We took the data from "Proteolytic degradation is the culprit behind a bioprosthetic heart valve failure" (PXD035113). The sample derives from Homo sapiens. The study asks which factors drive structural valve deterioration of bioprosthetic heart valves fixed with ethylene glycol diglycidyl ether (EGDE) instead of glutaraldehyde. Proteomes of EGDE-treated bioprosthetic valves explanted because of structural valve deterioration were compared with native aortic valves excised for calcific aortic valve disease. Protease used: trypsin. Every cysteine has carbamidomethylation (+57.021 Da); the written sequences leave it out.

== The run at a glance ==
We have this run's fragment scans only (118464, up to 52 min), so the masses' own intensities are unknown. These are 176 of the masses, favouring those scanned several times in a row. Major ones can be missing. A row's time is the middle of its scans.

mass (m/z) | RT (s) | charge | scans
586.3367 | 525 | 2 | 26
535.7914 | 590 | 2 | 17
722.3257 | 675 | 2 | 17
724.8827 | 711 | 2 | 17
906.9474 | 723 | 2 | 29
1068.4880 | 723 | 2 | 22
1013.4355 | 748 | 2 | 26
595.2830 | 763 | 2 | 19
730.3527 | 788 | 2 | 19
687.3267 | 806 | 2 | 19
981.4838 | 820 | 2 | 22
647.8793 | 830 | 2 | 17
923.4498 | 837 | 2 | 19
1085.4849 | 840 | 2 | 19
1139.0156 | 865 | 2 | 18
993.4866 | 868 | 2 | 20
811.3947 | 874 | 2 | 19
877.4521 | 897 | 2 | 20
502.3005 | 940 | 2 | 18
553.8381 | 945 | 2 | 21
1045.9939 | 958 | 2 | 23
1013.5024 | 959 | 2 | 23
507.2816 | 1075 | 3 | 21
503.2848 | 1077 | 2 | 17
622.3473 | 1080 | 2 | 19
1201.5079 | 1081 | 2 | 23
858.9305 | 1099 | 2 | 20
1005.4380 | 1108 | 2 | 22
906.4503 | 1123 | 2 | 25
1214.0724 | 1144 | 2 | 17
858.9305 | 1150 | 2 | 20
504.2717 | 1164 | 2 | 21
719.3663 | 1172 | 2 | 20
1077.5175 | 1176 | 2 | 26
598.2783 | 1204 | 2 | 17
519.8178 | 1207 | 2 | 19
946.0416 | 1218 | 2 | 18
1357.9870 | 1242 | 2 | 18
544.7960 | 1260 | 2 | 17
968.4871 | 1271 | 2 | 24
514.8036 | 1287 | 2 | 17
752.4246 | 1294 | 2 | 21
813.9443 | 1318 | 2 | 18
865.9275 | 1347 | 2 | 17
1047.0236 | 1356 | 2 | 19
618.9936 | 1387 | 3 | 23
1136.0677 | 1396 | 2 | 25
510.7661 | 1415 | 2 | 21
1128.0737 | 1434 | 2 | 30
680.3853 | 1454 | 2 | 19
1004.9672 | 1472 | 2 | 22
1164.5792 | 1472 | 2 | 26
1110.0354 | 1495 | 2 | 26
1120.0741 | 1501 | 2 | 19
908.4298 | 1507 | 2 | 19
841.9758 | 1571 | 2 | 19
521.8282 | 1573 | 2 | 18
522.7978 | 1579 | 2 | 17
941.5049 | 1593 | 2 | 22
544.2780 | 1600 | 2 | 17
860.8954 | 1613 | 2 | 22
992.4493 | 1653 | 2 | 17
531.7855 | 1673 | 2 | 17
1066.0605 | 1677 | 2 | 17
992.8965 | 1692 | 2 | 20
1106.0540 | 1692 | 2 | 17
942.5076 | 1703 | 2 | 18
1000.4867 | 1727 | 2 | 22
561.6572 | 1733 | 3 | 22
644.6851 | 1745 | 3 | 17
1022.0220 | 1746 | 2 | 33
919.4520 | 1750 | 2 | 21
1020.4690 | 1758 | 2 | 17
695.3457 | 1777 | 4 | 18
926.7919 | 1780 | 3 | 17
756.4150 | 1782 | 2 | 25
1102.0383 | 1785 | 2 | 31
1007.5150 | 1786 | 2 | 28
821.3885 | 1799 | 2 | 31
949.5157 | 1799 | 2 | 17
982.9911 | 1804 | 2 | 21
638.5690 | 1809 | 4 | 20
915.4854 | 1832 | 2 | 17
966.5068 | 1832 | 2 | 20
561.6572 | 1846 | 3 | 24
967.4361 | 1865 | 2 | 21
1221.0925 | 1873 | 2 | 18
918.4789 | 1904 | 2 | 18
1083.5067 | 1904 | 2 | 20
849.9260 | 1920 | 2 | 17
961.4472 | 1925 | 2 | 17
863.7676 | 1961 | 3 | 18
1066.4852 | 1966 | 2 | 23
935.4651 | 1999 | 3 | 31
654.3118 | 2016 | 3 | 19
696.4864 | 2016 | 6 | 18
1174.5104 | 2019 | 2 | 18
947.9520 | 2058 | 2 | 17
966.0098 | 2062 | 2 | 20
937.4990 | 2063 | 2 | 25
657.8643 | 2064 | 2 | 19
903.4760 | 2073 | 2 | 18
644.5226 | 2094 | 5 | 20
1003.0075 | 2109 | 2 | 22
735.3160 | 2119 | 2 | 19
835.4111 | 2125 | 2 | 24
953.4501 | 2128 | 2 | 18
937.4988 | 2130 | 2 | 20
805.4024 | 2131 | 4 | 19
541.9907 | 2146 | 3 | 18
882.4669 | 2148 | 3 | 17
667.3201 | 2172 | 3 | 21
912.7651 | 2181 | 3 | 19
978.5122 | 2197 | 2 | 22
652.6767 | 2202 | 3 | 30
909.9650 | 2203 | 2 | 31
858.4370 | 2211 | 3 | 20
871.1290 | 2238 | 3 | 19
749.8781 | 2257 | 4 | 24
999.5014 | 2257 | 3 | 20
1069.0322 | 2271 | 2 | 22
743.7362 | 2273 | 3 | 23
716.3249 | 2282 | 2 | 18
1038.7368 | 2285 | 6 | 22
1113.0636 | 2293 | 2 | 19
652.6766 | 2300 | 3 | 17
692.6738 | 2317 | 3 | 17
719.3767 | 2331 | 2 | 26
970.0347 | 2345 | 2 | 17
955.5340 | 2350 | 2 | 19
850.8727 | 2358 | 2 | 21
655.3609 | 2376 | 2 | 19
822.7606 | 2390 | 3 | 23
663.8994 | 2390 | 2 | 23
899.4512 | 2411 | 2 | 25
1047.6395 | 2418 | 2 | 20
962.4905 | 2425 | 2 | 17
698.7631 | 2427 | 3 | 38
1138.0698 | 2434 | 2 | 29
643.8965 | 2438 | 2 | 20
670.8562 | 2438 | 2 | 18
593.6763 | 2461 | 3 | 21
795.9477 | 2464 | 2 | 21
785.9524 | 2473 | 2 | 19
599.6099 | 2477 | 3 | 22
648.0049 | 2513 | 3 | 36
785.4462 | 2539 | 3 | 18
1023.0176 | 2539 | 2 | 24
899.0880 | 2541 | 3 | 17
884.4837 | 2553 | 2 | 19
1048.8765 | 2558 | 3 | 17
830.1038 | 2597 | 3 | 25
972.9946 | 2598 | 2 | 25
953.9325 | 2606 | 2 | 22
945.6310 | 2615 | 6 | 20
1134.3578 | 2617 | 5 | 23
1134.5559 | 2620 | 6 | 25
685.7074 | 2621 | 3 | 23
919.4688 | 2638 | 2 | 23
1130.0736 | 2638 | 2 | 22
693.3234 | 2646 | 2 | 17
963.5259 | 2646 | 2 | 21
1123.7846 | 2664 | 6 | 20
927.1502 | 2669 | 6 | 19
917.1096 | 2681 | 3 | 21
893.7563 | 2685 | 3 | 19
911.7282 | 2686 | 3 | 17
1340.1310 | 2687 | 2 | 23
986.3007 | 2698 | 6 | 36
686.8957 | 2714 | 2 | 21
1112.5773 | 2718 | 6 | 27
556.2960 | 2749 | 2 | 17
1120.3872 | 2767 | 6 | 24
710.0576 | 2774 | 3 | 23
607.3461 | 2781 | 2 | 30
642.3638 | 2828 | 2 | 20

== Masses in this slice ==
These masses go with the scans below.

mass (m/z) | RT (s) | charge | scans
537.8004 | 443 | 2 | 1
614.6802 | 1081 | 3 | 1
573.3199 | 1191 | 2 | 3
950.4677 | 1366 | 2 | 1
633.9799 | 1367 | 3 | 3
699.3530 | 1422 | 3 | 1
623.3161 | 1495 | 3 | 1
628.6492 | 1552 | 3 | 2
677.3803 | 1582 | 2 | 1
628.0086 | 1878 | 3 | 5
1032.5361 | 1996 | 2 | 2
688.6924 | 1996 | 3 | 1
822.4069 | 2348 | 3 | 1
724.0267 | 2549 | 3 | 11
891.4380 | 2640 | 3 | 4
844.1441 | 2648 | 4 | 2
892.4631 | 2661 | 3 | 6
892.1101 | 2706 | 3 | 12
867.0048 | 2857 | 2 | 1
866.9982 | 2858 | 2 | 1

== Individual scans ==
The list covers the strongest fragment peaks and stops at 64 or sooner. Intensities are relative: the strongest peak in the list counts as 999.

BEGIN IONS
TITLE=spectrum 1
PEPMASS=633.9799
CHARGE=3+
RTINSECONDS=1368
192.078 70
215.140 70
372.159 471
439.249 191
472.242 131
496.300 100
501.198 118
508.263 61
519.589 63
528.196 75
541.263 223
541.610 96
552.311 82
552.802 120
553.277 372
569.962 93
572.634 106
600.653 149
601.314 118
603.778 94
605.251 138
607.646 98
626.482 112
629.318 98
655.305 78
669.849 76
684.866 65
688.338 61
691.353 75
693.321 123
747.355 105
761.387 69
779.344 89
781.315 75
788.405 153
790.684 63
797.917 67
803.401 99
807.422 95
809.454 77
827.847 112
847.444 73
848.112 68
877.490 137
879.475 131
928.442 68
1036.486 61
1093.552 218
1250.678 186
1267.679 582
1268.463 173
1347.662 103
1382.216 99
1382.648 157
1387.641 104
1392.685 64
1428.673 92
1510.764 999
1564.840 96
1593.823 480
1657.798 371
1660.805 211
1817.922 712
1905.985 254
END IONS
Hits:
1. EIM[+15.9949]ENYNIALRW[+31.9898]TAK [less likely]
Annotated peaks:
877.490  y7
439.249  y7(2+)
1267.679  y10
1510.764  y12
1657.798  y13
372.159  b3-18
501.198  b4-18
215.140  a2

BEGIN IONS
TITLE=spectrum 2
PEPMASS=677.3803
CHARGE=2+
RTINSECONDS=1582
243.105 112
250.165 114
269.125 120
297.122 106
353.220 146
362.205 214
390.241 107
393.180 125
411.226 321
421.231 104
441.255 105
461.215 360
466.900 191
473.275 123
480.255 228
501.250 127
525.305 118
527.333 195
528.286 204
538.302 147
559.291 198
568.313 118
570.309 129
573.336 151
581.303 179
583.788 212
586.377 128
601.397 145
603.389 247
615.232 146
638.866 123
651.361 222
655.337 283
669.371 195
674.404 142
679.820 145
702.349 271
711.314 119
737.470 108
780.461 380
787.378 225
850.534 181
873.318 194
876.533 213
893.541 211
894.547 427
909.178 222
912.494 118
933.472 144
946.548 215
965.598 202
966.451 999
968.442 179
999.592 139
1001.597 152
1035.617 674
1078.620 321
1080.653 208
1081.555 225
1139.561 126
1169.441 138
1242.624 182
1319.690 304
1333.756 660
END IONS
Hits:
1. FQNALLVR[+0.9840]YTK [highly likely]
Annotated peaks:
411.226  y3
568.313  y4
780.461  y6
893.541  y7
1078.620  y9
461.215  b4
876.533  y7-17
669.371  b6-18

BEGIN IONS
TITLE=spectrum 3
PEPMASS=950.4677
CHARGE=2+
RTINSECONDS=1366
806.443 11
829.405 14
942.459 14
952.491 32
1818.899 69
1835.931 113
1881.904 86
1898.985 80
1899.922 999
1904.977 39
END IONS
Hits:
1. EIM[+15.9949]ENYNIALRW[+31.9898]TAK [less likely]
Annotated peaks:
806.443  y6
829.405  y13(2+)
1899.922  precursor

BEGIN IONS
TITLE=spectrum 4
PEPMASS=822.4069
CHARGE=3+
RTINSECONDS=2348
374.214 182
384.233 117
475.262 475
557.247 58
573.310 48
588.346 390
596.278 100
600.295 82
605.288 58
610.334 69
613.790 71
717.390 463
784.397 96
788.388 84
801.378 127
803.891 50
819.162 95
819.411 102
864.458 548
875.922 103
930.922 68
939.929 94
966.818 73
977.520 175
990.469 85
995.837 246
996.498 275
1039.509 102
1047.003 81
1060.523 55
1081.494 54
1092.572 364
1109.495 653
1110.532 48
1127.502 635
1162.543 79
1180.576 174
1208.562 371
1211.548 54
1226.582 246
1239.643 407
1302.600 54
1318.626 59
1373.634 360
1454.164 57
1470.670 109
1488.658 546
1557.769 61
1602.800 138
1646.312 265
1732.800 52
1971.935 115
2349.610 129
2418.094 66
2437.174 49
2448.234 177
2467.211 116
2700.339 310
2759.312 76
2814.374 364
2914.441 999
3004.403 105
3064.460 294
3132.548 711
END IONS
Hits:
1. NRIPESGGDNSVFDIFELTGAAR [almost certain]
Annotated peaks:
374.214  y4
475.262  y5
588.346  y6
717.390  y7
864.458  y8
1092.572  y10
1239.643  y11
784.397  y22(3+)
384.233  b3
610.334  b5
1127.502  b11
1226.582  b12
613.790  b12(2+)
1373.634  b13
1488.658  b14
801.378  b15(2+)
1110.532  b21(2+)
875.922  y17-18(2+)
1109.495  b11-18
1208.562  b12-18
605.288  b12-17(2+)
1470.670  b14-18
930.922  b17-17(2+)

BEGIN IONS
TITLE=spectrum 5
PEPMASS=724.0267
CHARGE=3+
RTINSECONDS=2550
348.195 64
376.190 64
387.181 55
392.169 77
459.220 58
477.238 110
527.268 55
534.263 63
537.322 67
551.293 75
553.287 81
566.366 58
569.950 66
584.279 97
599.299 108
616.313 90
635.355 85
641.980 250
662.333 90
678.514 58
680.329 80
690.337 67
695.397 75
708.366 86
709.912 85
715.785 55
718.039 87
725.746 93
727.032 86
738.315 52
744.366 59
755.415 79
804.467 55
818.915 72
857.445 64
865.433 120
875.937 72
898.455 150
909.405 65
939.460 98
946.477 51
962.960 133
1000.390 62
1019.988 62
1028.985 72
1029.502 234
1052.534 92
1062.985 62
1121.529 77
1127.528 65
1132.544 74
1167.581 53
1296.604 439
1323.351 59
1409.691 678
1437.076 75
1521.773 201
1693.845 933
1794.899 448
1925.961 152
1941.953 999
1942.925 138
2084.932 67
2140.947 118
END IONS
Hits: none found

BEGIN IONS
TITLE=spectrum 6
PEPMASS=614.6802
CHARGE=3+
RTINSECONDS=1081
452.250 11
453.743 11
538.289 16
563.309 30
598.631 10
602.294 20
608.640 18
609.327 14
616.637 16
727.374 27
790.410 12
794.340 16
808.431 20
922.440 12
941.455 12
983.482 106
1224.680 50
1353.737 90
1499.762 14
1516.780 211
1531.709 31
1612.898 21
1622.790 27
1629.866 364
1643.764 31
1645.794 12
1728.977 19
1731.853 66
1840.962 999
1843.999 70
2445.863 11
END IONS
Hits:
1. VIIYEVNKRPSGVPDR [highly likely]
Annotated peaks:
727.374  y7
563.309  y10(2+)
1224.680  y11
1353.737  y12
1516.780  y13
1629.866  y14
1499.762  y13-17

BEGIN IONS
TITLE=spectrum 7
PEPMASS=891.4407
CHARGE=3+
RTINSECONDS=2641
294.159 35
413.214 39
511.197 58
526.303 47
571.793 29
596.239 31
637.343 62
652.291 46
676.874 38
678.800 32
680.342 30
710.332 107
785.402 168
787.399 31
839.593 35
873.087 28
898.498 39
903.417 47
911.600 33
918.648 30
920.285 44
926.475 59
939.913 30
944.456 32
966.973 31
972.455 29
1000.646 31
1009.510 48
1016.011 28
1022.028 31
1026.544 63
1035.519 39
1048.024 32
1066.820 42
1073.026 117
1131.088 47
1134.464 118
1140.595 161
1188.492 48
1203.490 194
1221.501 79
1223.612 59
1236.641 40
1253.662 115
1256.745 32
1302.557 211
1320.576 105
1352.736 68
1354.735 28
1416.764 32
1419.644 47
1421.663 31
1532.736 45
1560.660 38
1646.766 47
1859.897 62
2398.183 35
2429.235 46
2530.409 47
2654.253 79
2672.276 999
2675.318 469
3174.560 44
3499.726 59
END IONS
Hits:
1. RM[+15.9949]PCAED[-18.0106]YLSVVLNQLCVLHEK [about even]
2. RM[+15.9949]PCAE[-18.0106]DYLSVVLNQLCVLHEK [less likely]
3. RMP[+15.9949]CAE[-18.0106]DYLSVVLNQLCVLHEK [less likely]
Annotated peaks (first sequence):
413.214  y3
526.303  y4
785.402  y6
898.498  y7
1026.544  y8
1140.595  y9
1253.662  y10
1352.736  y11
676.874  y11(2+)
511.197  b8(2+)
1134.464  b9
1221.501  b10
1320.576  b11
1419.644  b12
710.332  b12(2+)
1532.736  b13
1646.766  b14
944.456  b16(2+)
1009.510  y8-17
1236.641  y10-17
1048.024  y18-17(2+)
1203.490  b10-18
1302.557  b11-18

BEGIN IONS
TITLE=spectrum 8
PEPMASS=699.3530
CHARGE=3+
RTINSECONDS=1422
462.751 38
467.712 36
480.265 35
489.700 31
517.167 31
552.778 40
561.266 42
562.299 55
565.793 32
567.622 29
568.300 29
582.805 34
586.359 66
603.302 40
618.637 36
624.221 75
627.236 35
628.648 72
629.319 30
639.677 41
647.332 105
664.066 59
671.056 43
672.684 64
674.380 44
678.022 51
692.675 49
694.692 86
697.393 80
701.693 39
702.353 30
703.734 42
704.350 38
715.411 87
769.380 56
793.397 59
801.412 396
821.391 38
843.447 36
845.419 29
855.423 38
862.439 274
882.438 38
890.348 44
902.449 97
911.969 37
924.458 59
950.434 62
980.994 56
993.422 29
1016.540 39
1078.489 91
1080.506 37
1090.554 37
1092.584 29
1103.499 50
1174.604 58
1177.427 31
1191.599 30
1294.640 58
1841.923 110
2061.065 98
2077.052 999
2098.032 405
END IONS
Hits:
1. QQLKPYTM[+15.9949]DLM[+15.9949]EQVALR [highly likely]
Annotated peaks:
586.359  y5
715.411  y6
862.439  y7
1090.554  y9
561.266  b9(2+)
697.393  y6-18
845.419  y7-17
855.423  y14-17(2+)
911.969  y15-17(2+)
1103.499  b9-18
678.022  precursor-64(3+)

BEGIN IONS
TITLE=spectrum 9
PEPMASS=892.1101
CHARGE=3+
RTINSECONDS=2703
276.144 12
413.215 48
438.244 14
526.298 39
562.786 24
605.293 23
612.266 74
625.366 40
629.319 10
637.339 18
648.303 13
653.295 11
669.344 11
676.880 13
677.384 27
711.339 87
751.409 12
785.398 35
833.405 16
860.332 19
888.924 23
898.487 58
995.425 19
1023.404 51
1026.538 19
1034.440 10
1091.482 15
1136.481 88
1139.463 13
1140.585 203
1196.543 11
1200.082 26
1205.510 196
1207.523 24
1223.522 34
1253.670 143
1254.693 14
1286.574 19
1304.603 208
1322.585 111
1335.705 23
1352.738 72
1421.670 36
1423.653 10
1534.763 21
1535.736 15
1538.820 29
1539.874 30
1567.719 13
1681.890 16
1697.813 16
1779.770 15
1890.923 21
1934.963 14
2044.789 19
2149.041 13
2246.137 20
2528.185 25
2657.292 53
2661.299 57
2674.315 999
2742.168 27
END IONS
Hits:
1. RMPCAEDYLSVVLNQLCVLHEK [almost certain]
Annotated peaks:
413.215  y3
526.298  y4
625.366  y5
785.398  y6
898.487  y7
1026.538  y8
1140.585  y9
1253.670  y10
1352.738  y11
676.880  y11(2+)
1538.820  y13
860.332  b7
1023.404  b8
1136.481  b9
1223.522  b10
612.266  b10(2+)
1322.585  b11
1421.670  b12
711.339  b12(2+)
1534.763  b13
888.924  b15(2+)
2149.041  b18
1200.082  b20(2+)
2528.185  b21
1335.705  y11-17
1205.510  b10-18
653.295  b11-17(2+)
2674.315  precursor

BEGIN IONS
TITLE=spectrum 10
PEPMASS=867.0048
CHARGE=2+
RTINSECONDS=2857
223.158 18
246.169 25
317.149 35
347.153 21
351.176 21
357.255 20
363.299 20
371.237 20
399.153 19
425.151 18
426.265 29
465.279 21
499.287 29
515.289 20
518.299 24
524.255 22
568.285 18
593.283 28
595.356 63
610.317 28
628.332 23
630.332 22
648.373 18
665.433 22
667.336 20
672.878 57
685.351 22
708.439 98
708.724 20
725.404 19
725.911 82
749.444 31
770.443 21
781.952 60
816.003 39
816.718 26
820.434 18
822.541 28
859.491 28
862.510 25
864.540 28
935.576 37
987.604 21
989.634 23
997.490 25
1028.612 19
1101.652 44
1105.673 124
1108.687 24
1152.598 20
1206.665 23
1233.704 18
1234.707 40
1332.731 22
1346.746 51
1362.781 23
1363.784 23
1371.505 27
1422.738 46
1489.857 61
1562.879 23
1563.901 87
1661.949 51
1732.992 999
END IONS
Hits:
1. AVLSQEGINILTHLPK [almost certain]
Annotated peaks:
357.255  y3
595.356  y5
708.439  y6
935.576  y8
1105.673  y10
1234.707  y11
1362.781  y12
725.404  y13(2+)
1562.879  y14
781.952  y14(2+)
1661.949  y15
499.287  b5
628.332  b6
685.351  b7
1489.857  b14
672.878  y12-18(2+)
610.317  b6-18
667.336  b7-18
1732.992  precursor
465.279  int(ILTH)
1363.784  y12 M+1

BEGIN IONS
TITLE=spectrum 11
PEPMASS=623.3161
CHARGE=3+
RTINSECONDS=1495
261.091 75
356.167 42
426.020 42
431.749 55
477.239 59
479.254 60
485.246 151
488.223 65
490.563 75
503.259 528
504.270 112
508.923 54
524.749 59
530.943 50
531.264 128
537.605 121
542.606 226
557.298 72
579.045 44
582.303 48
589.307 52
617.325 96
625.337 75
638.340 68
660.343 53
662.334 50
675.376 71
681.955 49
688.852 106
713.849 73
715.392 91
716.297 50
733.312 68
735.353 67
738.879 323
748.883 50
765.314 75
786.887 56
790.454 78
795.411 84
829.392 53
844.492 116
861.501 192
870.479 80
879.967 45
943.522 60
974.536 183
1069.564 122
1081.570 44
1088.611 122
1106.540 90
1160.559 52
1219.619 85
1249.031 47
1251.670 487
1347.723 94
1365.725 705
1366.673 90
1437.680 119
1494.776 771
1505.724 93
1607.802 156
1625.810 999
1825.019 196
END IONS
Hits:
1. EIMENYNIALRW[+15.9949]TAK [more likely than not]
Annotated peaks:
790.454  y6
861.501  y7
1088.611  y9
1251.670  y10
1365.725  y11
1494.776  y12
1625.810  y13
542.606  y13(3+)
503.259  y4-18
660.343  y5-17
1347.723  y11-18
738.879  y12-18(2+)
1607.802  y13-18
356.167  b3-18
617.325  precursor-18(3+)
261.091  int(ME)
531.264  int(RW[+15.9949]TA)

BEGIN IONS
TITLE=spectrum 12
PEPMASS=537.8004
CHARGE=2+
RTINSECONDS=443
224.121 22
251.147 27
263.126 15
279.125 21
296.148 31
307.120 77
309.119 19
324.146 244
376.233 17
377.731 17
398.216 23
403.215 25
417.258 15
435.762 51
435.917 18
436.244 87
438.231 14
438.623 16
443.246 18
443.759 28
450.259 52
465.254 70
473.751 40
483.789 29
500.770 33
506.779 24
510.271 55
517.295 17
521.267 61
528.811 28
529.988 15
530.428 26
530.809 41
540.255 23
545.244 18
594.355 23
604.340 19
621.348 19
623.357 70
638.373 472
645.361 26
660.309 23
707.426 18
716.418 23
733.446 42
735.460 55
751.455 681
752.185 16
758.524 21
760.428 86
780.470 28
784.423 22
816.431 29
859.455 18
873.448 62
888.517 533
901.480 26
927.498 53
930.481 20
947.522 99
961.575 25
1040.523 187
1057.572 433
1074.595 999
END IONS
Hits:
1. WHLTHRPK [highly likely]
Annotated peaks:
638.373  y5
751.455  y6
376.233  y6(2+)
888.517  y7
324.146  b2
621.348  y5-17
733.446  y6-18
436.244  y7-17(2+)
296.148  a2
1074.595  precursor

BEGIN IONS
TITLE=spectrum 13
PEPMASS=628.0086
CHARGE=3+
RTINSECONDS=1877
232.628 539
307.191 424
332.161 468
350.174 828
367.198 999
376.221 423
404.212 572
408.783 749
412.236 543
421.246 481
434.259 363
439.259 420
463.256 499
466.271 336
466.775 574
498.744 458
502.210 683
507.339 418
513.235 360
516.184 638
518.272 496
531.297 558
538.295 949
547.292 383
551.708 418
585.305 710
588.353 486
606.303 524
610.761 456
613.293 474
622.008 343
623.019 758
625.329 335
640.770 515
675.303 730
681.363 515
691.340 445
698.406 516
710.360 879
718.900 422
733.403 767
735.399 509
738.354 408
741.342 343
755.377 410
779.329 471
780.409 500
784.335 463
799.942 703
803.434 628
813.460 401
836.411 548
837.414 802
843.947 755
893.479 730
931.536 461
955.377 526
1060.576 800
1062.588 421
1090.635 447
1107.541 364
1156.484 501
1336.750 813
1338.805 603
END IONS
Hits:
1. PVSYVYLEVVSKHFSK [about even]
Annotated peaks:
518.272  y4
733.403  y6
367.198  y6(2+)
931.536  y8
466.271  y8(2+)
1060.576  y9
1336.750  y11
799.942  y13(2+)
691.340  b6-18
622.008  precursor-18(3+)

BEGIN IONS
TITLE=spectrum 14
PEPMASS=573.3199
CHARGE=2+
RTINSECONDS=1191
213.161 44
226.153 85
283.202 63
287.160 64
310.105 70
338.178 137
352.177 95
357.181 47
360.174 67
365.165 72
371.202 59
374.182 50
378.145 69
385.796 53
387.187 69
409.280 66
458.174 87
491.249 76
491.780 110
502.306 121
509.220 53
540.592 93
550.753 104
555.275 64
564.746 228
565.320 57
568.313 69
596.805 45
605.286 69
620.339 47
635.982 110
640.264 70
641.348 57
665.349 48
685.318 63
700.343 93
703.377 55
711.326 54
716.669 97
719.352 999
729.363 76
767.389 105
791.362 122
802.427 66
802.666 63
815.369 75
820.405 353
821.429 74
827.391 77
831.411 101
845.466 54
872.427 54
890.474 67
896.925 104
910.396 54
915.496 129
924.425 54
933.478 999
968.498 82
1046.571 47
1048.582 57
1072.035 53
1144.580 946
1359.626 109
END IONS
Hits:
1. VILTPMTAGSR [almost certain]
Annotated peaks:
491.249  y5
719.352  y7
360.174  y7(2+)
820.405  y8
933.478  y9
1046.571  y10
213.161  b2
409.280  b4-18

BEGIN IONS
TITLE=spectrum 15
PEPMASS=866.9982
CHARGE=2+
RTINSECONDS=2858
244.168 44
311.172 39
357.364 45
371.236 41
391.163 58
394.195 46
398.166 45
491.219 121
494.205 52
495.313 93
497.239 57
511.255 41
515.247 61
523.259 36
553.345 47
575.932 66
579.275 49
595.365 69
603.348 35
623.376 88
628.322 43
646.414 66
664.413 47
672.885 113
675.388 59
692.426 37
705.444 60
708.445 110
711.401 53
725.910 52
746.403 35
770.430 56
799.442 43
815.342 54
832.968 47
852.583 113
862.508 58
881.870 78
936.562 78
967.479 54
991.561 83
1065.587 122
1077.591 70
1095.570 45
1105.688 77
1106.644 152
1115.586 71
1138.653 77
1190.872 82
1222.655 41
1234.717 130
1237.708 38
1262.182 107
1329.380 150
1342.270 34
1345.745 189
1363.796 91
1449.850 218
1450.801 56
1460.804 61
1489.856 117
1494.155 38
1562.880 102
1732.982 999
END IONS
Same precursor as scan 10 and at about the same time. The peaks in common include scan 10's b6, b14, y5, y6, y10, y11 and y14.
Hits:
1. AVLSQEGINILTHLPK [more likely than not]
Annotated peaks:
244.168  y2
595.365  y5
708.445  y6
1105.688  y10
553.345  y10(2+)
1234.717  y11
1562.880  y14
371.236  b4
628.322  b6
1138.653  b11
1489.856  b14
1345.745  y12-17
672.885  y12-18(2+)
1222.655  b12-17

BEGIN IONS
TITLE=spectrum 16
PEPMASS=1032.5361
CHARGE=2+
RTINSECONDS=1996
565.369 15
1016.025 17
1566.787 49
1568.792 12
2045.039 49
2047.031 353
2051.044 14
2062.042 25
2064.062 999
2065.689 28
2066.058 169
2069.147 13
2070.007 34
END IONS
Hits:
1. QQLKPYTMDLMEQVALR [about even]
Annotated peaks:
1566.787  y13
2064.062  precursor

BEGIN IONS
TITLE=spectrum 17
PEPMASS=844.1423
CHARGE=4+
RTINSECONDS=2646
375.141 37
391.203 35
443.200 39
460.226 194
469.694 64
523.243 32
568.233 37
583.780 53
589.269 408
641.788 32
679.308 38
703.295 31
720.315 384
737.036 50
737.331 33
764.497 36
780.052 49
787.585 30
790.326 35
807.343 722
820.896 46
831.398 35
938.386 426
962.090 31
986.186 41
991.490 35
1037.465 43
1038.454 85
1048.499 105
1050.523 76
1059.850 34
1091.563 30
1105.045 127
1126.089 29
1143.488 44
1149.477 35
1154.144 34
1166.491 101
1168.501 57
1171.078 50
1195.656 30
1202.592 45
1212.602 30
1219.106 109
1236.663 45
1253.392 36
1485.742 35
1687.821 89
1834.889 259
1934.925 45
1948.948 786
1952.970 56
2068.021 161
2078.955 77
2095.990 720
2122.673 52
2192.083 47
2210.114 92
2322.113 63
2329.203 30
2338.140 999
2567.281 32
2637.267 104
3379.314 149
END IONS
Hits: no peptide assigned

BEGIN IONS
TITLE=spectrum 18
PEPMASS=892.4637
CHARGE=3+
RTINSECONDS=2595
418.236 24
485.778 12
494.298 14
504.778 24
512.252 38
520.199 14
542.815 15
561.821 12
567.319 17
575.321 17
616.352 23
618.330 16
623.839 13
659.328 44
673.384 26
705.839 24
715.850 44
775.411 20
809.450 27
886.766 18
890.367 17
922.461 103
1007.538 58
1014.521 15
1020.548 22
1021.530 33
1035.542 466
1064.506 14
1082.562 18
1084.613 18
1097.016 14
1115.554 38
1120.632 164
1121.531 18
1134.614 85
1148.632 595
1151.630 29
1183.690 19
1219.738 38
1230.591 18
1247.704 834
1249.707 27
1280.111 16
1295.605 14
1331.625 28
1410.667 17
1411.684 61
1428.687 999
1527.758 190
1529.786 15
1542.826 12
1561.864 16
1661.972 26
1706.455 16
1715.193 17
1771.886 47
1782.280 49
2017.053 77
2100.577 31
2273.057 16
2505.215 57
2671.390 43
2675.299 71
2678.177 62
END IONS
Hits:
1. FNRPFLM[+15.9949]IIVPTDTQNIFFMSK [almost certain]
Annotated peaks:
512.252  y4
659.328  y5
1014.521  y8
1115.554  y9
1230.591  y10
1331.625  y11
1428.687  y12
1527.758  y13
1007.538  y17(2+)
775.411  b6
922.461  b7
1035.542  b8
1148.632  b9
1247.704  b10
2017.053  b17
1082.562  b18(2+)
1410.667  y12-18
1411.684  y12-17
705.839  y12-18(2+)
1542.826  b13-18
1771.886  b15-18
1120.632  a9
618.330  int(PFLM[+15.9949]I)

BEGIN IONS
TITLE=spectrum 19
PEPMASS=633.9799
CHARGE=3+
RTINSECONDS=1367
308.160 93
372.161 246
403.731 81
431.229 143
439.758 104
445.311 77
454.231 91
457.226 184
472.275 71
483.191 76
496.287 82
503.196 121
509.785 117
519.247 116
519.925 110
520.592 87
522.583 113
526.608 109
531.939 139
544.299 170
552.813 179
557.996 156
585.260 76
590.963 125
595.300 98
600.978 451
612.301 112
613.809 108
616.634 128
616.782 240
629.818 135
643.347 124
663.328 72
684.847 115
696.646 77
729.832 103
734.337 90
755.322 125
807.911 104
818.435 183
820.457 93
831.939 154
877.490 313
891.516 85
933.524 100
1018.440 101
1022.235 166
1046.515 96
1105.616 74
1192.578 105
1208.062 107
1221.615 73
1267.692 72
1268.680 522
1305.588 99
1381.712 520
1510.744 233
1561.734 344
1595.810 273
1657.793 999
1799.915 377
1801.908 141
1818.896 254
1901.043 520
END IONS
Hits:
1. EIM[+15.9949]ENYNIALRW[+31.9898]TAK [more likely than not]
Annotated peaks:
403.731  y6(2+)
877.490  y7
552.813  y9(2+)
1267.692  y10
1381.712  y11
1510.744  y12
1657.793  y13
590.963  y14(3+)
519.247  y4-18
544.299  y9-17(2+)
372.161  b3-18

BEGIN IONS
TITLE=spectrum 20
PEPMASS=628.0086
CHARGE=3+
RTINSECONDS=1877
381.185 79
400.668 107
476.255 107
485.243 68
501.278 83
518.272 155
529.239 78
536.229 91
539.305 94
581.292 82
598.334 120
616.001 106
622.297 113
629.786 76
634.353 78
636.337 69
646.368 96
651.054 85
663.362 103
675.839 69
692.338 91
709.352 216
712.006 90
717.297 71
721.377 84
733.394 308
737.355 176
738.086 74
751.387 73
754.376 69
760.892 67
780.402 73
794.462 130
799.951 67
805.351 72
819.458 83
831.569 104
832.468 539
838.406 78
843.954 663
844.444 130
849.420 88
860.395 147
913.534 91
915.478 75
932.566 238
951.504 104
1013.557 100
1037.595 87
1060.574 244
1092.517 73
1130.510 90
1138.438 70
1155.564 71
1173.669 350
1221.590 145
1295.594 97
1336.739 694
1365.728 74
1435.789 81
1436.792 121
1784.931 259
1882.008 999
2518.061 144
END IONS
Hits:
1. PVSYVYLEVVSKHFSK [almost certain]
Annotated peaks:
518.272  y4
646.368  y5
733.394  y6
832.468  y7
1060.574  y9
1173.669  y10
1336.739  y11
1435.789  y12
1784.931  y15
709.352  b6
913.534  y8-18
1882.008  precursor
1436.792  y12 M+1

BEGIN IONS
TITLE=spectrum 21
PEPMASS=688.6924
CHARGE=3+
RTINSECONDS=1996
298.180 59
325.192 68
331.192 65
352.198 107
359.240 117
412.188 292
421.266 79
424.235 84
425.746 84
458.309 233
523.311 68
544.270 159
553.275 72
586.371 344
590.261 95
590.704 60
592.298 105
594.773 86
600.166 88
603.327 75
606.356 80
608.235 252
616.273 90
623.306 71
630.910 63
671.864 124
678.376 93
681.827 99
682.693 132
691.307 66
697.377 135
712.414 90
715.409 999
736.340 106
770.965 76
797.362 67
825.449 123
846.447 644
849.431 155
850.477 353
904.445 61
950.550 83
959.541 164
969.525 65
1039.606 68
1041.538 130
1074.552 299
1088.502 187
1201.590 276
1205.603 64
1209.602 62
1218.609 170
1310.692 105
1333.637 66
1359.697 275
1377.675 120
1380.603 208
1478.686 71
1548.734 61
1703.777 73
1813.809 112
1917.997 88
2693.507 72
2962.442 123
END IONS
Hits:
1. QQLKPYTMDLMEQVALR [almost certain]
Annotated peaks:
359.240  y3
458.309  y4
586.371  y5
715.409  y6
846.447  y7
959.541  y8
1074.552  y9
1205.603  y10
298.180  b5(2+)
553.275  b9(2+)
1218.609  b10
1478.686  b12
1548.734  y13-18
1917.997  y16-18
352.198  b3-18
1088.502  b9-17
544.270  b9-18(2+)
1201.590  b10-17
682.693  precursor-18(3+)
608.235  int(PYTMD)

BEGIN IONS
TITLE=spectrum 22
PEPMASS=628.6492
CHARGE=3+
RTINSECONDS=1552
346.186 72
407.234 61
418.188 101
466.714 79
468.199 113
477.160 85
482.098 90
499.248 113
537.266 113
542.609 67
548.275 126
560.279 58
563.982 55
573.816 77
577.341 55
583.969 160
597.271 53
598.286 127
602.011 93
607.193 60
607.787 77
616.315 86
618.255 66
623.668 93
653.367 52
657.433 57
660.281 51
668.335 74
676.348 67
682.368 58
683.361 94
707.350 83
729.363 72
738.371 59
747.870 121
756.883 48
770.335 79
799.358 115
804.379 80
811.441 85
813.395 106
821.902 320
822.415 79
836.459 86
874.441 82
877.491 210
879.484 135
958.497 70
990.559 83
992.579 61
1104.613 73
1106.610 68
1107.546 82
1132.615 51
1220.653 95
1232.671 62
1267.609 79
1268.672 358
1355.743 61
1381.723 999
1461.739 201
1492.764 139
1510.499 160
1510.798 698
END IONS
Hits:
1. EIMENYNIALRW[+31.9898]TAK [less likely]
Annotated peaks:
537.266  y4
877.491  y7
990.559  y8
1104.613  y9
1381.723  y11
676.348  y5-17
1492.764  y12-18

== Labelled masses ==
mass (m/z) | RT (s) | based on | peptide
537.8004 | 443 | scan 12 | WHLTHRPK
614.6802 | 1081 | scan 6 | VIIYEVNKRPSGVPDR
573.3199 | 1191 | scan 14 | VILTPMTAGSR
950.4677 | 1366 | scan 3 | EIM[+15.9949]ENYNIALRW[+31.9898]TAK (only a guess)
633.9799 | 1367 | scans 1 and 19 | EIM[+15.9949]ENYNIALRW[+31.9898]TAK (uncertain)
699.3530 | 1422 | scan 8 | QQLKPYTM[+15.9949]DLM[+15.9949]EQVALR
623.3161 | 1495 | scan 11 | EIMENYNIALRW[+15.9949]TAK (uncertain)
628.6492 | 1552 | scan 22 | EIMENYNIALRW[+31.9898]TAK (only a guess)
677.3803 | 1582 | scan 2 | FQNALLVR[+0.9840]YTK
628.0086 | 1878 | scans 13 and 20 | PVSYVYLEVVSKHFSK
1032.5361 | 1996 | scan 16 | QQLKPYTMDLMEQVALR (uncertain)
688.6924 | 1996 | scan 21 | QQLKPYTMDLMEQVALR
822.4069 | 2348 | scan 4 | NRIPESGGDNSVFDIFELTGAAR
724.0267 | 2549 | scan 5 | unknown
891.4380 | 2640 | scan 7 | RM[+15.9949]PCAED[-18.0106]YLSVVLNQLCVLHEK (site uncertain)
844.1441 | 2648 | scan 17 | unknown
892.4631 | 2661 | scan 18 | FNRPFLM[+15.9949]IIVPTDTQNIFFMSK
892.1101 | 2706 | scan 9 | RMPCAEDYLSVVLNQLCVLHEK
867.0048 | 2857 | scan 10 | AVLSQEGINILTHLPK
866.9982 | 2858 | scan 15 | AVLSQEGINILTHLPK (uncertain)